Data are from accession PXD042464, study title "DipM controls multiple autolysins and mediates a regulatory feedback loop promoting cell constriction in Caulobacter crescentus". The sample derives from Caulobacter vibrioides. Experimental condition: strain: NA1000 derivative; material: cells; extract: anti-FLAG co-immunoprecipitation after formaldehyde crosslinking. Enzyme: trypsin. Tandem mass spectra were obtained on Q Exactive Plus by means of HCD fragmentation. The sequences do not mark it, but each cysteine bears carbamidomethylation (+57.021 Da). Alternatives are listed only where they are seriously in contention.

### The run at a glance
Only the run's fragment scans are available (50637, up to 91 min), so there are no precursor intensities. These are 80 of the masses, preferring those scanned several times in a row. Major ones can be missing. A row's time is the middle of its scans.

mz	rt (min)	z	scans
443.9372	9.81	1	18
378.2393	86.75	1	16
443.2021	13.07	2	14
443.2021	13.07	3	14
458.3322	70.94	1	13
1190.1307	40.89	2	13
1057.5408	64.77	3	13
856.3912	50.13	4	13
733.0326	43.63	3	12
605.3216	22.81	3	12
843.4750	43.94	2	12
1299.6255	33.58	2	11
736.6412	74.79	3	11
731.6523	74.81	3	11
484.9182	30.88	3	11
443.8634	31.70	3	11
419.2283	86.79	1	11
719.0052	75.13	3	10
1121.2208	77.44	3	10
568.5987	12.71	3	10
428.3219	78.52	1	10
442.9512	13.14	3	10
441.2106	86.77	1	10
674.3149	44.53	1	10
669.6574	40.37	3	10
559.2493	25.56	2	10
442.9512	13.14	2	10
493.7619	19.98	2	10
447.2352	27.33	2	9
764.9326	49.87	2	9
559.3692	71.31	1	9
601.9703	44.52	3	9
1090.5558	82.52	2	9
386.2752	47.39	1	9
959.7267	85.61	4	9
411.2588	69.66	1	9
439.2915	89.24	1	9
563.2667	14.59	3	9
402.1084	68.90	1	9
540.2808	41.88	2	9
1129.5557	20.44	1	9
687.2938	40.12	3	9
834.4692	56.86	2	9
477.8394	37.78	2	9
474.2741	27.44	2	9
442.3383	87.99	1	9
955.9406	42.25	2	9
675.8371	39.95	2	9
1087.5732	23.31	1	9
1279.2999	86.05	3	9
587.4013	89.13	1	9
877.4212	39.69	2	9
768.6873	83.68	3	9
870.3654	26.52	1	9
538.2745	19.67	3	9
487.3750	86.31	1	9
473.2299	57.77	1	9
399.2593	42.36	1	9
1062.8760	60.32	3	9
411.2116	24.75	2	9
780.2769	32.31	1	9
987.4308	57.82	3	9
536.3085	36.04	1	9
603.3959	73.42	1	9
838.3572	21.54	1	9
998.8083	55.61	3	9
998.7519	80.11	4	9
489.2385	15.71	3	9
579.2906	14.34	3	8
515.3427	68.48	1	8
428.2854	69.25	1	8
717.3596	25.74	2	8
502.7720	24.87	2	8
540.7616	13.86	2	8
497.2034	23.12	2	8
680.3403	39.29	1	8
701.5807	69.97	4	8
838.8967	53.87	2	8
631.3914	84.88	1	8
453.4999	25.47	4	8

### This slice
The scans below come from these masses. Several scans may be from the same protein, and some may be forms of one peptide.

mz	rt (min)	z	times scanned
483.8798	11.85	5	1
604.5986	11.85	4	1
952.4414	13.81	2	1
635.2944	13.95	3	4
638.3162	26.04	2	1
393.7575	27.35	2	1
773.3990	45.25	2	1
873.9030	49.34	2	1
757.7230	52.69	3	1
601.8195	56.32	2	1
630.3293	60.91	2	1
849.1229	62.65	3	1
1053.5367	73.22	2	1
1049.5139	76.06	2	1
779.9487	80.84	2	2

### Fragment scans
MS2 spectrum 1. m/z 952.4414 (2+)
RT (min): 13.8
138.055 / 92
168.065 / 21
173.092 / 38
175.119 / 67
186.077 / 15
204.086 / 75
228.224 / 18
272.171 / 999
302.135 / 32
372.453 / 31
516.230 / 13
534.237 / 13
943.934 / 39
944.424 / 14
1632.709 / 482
Peptide call: [Acetyl]-M[Oxidation]SEAALTPAFEEPEAPR
Match probability: 60%
Fragment annotation: 272.171: y2, 1632.709: b15, 175.119: y1, 943.934: p-NH3++

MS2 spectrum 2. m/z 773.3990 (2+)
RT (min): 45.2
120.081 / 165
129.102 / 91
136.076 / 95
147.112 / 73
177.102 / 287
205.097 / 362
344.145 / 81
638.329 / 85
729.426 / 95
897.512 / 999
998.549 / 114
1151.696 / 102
Peptide call: GFLDDTPAGGGAGAVLK
Match probability: 90%
Fragment annotation: 897.512: y11, 205.097: b2, 177.102: a2, 120.081: Imm-F, 998.549: y12, 729.426: y9, 129.102: y1-H2O, 344.145: int(LDD), 147.112: y1

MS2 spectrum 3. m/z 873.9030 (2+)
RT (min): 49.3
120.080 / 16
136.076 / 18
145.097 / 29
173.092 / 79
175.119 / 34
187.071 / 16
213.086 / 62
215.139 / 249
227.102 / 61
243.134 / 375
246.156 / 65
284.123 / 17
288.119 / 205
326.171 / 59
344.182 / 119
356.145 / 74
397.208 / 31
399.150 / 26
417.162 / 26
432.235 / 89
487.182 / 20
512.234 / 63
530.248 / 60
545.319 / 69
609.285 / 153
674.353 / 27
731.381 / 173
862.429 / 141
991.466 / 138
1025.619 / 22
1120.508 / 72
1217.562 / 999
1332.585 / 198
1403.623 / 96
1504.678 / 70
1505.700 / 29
Peptide call: LETADPEEMGEIWAR
Match probability: 99%
Fragment annotation: 1217.562: y10, 243.134: b2, 215.139: a2, 288.119: int(TAD), 1332.585: y11, 731.381: y6, 609.285: y10++, 862.429: y7, 991.466: y8, 344.182: b3, 1403.623: y12, 432.235: y3, 173.092: int(TA), 356.145: int(PEE), 1120.508: y9, 1504.678: y13, 545.319: y4, 246.156: y2, 512.234: b5-H2O, 213.086: int(DP), 227.102: int(PE), 530.248: b5, 326.171: b3-H2O, 175.119: y1, 397.208: b4-H2O, 145.097: int(TA-CO), 417.162: int(ETAD), 487.182: int(PEEM), 284.123: int(ADP), 187.071: int(AD)

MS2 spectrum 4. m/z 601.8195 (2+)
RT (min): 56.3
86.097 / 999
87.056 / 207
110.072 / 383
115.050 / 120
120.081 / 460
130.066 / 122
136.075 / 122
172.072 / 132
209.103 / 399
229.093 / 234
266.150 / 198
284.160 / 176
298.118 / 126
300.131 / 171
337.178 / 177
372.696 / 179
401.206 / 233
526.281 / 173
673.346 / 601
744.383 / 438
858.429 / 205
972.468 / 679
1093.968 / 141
Peptide call: HALGFFAGGNVI
Match probability: 99%
Fragment annotation: 86.097: Imm-L/I, 972.468: b10, 673.346: b6, 120.081: Imm-F, 744.383: b7, 209.103: b2, 110.072: Imm-H, 229.093: int(GGN), 401.206: b8++, 87.056: Imm-N, 858.429: b9, 372.696: b7++, 337.178: b6++, 526.281: b5, 300.131: int(AGGN), 172.072: int(GN), 115.050: int(GG)

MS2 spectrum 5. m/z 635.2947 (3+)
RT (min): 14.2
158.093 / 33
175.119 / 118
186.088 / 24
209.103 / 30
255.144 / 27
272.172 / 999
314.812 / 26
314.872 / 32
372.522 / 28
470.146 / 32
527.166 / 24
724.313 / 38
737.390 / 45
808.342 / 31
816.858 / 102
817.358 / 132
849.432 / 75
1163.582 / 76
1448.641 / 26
Peptide call: [Acetyl]-M[Oxidation]SEAALTPAFEEPEAPR
Match probability: 60%
Fragment annotation: 272.172: y2, 175.119: y1, 158.093: y1-NH3, 255.144: y2-NH3

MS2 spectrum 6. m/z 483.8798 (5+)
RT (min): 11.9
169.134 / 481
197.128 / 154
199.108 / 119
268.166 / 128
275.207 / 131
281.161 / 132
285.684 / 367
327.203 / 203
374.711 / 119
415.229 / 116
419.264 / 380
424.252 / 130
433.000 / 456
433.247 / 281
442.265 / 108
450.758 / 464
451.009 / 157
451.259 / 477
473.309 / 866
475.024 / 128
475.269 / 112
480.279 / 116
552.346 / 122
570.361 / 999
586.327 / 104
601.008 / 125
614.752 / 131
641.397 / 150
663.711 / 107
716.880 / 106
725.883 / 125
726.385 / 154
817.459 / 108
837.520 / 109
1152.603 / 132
Peptide call: QAVKPTQVSREPEKPVAPPTKK
Match probability: 90%
Fragment annotation: 570.361: y5, 473.309: y4, 169.134: int(PV-CO), 419.264: y8++, 285.684: y5++, 327.203: int(KPT), 197.128: int(PV), 726.385: b13++ iso1, 641.397: y6, 281.161: b3-H2O, 275.207: y2, 424.252: int(PPTK), 268.166: int(PVA), 725.883: b13++, 552.346: y5-H2O, 199.108: int(PT), 480.279: p-H2O^5, 837.520: y8, 663.711: y18+++, 716.880: b13-H2O++

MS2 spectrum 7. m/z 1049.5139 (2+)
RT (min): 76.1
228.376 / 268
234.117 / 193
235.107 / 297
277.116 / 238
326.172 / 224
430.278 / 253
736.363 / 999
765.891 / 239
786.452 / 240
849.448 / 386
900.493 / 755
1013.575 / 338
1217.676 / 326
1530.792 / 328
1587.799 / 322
Peptide call: SFFEGPESGFINGALDAIAR
Match probability: 90%
Fragment annotation: 900.493: y9, 1013.575: y10, 1530.792: y15, 1217.676: y12, 1587.799: y16, 235.107: b2, 430.278: y4, 786.452: y8, 765.891: y15++, 277.116: int(FE)

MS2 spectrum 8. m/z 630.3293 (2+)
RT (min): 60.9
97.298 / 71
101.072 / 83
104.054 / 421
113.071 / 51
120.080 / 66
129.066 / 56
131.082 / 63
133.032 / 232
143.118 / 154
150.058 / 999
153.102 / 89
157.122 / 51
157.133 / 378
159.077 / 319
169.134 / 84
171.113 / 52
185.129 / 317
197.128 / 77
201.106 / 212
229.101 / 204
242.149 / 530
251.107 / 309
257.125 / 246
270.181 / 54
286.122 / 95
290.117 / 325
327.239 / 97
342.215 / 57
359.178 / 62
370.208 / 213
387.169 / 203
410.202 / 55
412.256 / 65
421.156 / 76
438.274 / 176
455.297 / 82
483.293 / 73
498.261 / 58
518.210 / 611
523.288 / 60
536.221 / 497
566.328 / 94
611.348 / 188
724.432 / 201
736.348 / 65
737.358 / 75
Peptide call: LAGLGAQLPMGTM
Match probability: 99%
Fragment annotation: 150.058: y1, 518.210: y5-H2O, 242.149: b3, 536.221: y5, 104.054: Imm-M, 157.133: a2, 290.117: y3-H2O, 159.077: int(GT), 185.129: b2, 251.107: y2, 257.125: int(GAQ), 370.208: int(LGAQ), 201.106: int(PM-CO), 229.101: int(PM), 387.169: int(PMGT), 724.432: b8, 611.348: b7, 143.118: int(GL-CO), 286.122: int(PMG), 101.072: Imm-Q, 455.297: a6, 421.156: y4-H2O, 483.293: b6, 412.256: b5, 131.082: int(GT-CO), 129.066: int(AG), 171.113: int(GL)

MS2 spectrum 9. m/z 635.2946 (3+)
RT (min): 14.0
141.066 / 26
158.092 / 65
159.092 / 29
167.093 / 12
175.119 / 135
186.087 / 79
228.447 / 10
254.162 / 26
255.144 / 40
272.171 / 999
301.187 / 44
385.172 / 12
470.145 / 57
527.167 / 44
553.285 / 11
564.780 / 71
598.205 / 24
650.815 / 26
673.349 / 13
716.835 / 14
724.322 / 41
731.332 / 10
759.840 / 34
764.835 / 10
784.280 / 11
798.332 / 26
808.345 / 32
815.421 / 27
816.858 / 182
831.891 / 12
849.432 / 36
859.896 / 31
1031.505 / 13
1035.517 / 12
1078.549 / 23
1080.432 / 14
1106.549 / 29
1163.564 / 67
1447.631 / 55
Peptide call: [Acetyl]-M[Oxidation]SEAALTPAFEEPEAPR
Match probability: 60%
Fragment annotation: 272.171: y2, 175.119: y1, 158.092: y1-NH3, 255.144: y2-NH3, 254.162: y2-H2O

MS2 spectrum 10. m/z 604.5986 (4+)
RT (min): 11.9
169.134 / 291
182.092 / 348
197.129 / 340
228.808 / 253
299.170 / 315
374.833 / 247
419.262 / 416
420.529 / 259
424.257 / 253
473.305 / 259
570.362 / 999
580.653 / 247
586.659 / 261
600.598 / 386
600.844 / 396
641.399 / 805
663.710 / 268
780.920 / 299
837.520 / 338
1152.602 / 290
Same neutral mass as scan 6, in a different charge state and at about the same time. Recurring here: that scan's y4, y5, y6, y8, y8++ and y18+++.
Peptide call: QAVKPTQVSREPEKPVAPPTKK
Match probability: 90%
Fragment annotation: 570.362: y5, 641.399: y6, 419.262: y8++, 182.092: b2-H2O, 197.129: int(PV), 837.520: y8, 299.170: b3, 169.134: int(PV-CO), 663.710: y18+++, 473.305: y4, 424.257: int(PPTK)

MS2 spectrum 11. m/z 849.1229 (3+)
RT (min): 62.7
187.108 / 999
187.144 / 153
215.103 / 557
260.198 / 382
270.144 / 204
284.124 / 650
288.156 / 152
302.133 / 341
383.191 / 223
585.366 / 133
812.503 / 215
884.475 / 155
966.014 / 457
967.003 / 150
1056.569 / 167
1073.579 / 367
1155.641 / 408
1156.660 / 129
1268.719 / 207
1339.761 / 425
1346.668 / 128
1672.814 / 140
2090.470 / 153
Peptide call: DVSVTIYNSNLALVEDARPLDLK
Match probability: 99%
Fragment annotation: 187.108: a2, 284.124: b3-H2O, 215.103: b2, 966.014: y17++, 1339.761: y12, 1155.641: y10, 260.198: y2, 302.133: b3, 383.191: b4-H2O, 812.503: y7, 1268.719: y11, 270.144: int(SVT-H2O), 1056.569: y9, 884.475: y16++, 288.156: int(SVT), 585.366: y5

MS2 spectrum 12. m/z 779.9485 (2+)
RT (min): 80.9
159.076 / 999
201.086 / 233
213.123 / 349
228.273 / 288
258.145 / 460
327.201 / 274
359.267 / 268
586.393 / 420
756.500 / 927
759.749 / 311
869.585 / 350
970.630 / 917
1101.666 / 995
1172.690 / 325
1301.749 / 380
Peptide call: TGVEAMTLAVLNVLK
Match probability: 99%
Fragment annotation: 159.076: b2, 1101.666: y10, 756.500: y7, 970.630: y9, 258.145: b3, 586.393: y5, 1301.749: y12, 869.585: y8, 1172.690: y11, 327.201: int(VLN), 359.267: y3, 201.086: int(EA)

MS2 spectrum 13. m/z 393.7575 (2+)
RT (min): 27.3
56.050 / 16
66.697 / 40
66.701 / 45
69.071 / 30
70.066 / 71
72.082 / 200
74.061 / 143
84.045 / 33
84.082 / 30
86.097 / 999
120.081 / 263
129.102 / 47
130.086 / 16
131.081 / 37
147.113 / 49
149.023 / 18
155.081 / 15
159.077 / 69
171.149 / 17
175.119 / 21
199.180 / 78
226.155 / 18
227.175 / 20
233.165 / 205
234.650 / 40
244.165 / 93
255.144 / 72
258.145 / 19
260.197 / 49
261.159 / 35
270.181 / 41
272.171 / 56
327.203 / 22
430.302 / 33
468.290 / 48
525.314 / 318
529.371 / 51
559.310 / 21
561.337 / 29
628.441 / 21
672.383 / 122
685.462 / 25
Peptide call: TGVVAVLK
Match probability: 99%
Fragment annotation: 86.097: Imm-L/I, 72.082: Imm-V, 74.061: a1, 159.077: b2, 529.371: y5, 147.113: y1, 260.197: y2, 129.102: y1-H2O, 270.181: int(VVA), 131.081: a2, 430.302: y4, 84.082: Imm-K-NH3, 685.462: y7, 327.203: int(GVVA), 628.441: y6, 258.145: b3, 130.086: y1-NH3

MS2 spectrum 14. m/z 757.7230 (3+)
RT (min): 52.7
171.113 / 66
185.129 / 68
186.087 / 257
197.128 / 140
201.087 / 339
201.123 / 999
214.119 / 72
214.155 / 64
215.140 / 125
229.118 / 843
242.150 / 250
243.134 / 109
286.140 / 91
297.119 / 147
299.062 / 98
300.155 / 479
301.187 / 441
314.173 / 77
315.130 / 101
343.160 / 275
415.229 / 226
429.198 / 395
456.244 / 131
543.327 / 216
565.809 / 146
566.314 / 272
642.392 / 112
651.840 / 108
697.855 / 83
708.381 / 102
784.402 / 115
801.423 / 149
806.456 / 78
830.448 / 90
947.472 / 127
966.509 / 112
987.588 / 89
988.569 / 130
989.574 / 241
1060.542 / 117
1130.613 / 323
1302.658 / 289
Peptide call: DLAELEGQLGDPDLYVKNPGK
Match probability: 99%
Fragment annotation: 201.123: a2, 229.118: b2, 300.155: b3, 301.187: y3, 429.198: b4, 201.087: int(AE), 1130.613: y10, 1302.658: y12, 186.087: int(GQ), 242.150: int(QL), 415.229: y4, 543.327: y5, 297.119: int(EGQ-H2O), 565.809: y10++, 215.140: int(EL-CO), 642.392: y6, 243.134: int(EL), 651.840: y12++, 708.381: y13++, 315.130: int(EGQ), 286.140: int(LGD), 314.173: int(LAE), 185.129: int(LA), 171.113: int(LG), 214.155: int(QL-CO)

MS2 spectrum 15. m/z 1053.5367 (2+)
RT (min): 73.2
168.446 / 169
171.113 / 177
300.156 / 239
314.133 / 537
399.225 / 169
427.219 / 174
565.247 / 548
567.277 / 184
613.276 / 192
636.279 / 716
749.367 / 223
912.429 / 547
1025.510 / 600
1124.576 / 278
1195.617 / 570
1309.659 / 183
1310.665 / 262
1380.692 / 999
Peptide call: IGEPTDIANAVLYLASDESK
Match probability: 99%
Fragment annotation: 1380.692: y13, 636.279: y6, 1025.510: y9, 1195.617: y11, 565.247: y5, 912.429: y8, 314.133: int(PTD), 1124.576: y10, 1310.665: y12 iso1, 300.156: b3, 749.367: y7, 613.276: b6, 1309.659: y12, 171.113: b2, 427.219: int(PTDI)

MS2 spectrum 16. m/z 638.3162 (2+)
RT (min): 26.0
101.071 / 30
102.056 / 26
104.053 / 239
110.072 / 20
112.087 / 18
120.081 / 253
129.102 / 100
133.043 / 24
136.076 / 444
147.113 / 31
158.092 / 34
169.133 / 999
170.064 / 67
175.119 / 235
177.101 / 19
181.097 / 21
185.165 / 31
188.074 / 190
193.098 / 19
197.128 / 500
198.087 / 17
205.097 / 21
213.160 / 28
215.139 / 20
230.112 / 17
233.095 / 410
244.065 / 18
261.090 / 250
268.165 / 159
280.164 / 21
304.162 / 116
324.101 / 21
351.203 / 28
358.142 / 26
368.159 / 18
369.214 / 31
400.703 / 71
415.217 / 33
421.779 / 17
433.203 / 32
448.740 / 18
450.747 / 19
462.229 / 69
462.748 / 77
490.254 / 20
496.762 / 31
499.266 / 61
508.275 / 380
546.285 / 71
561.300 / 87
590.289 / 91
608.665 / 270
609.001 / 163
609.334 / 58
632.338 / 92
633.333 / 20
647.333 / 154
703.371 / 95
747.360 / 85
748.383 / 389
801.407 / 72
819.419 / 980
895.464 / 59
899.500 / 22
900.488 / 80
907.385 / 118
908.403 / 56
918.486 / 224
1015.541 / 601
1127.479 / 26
Peptide call: MEPVATTIEER
Match probability: 99%
Fragment annotation: 169.133: int(PV-CO), 819.419: y7, 1015.541: y9, 197.128: int(PV), 233.095: a2, 748.383: y6, 508.275: y9++, 261.090: b2, 104.053: Imm-M, 175.119: y1, 918.486: y8, 268.165: int(PVA), 647.333: y5, 304.162: y2, 801.407: y7-H2O, 546.285: y4, 499.266: y9-H2O++, 158.092: y1-NH3, 433.203: y3, 369.214: int(PVAT), 102.056: Imm-E, 358.142: b3, 215.139: int(TI), 450.747: y8-H2O++, 112.087: Imm-R-NH3
Further peaks fit a co-eluting peptide: FGYCDAVEASR, charge 2, m/z 637.78; its peaks: 205.097: b2, 368.159: b3, 462.229: y4, 561.300: y5, 632.338: y6, 747.360: y7, 1127.479: y10

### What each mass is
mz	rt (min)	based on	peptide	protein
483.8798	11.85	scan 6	QAVKPTQVSREPEKPVAPPTKK	ABC transporter ATP-binding protein (A0A0H3C913)
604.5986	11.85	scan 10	QAVKPTQVSREPEKPVAPPTKK	ABC transporter ATP-binding protein (A0A0H3C913)
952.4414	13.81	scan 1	[Acetyl]-M[Oxidation]SEAALTPAFEEPEAPR (uncertain)	DUF2336 domain-containing protein (A0A0H3C584), if the peptide is right
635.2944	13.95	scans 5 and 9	[Acetyl]-M[Oxidation]SEAALTPAFEEPEAPR (uncertain)	DUF2336 domain-containing protein (A0A0H3C584), if the peptide is right
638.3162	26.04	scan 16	MEPVATTIEER	ABC transporter ATP-binding protein (A0A0H3C913)
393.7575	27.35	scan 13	TGVVAVLK	N-acyl-L-amino acid amidohydrolase (A0A0H3CBR1)
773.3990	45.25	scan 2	GFLDDTPAGGGAGAVLK	trmD
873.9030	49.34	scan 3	LETADPEEMGEIWAR	ABC transporter ATP-binding protein (A0A0H3C913)
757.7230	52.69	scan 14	DLAELEGQLGDPDLYVKNPGK	ABC transporter ATP-binding protein (A0A0H3C913)
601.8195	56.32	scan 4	HALGFFAGGNVI	Beta-barrel porin type 2 (A0A0H3C3X1)
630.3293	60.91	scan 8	LAGLGAQLPMGTM	DUF4139 domain-containing protein (A0A0H3C8L8)
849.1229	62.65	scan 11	DVSVTIYNSNLALVEDARPLDLK	DUF4139 domain-containing protein (A0A0H3C8L8)
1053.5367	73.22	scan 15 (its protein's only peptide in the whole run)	IGEPTDIANAVLYLASDESK	D-xylose 1-dehydrogenase (A0A0H3C5H2) (rests on one peptide)
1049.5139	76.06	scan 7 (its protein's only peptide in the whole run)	SFFEGPESGFINGALDAIAR	nusB (rests on one peptide)
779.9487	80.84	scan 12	TGVEAMTLAVLNVLK	N-acyl-L-amino acid amidohydrolase (A0A0H3CBR1)

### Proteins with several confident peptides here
- Scans 3, 6, 10, 14 and 16: 4 peptides of ABC transporter ATP-binding protein (CCNA_01769, A0A0H3C913). These scans cover residues 98-112, 282-292, 523-544 and 567-587 of its 621 residues.
- Scans 8 and 11: 2 peptides of DUF4139 domain-containing protein (CCNA_01090, A0A0H3C8L8). These scans cover residues 25-47 and 321-333 of its 456 residues.
- Scans 12 and 13: 2 peptides of N-acyl-L-amino acid amidohydrolase (CCNA_02900, A0A0H3CBR1). These scans cover residues 85-92 and 423-437 of its 437 residues.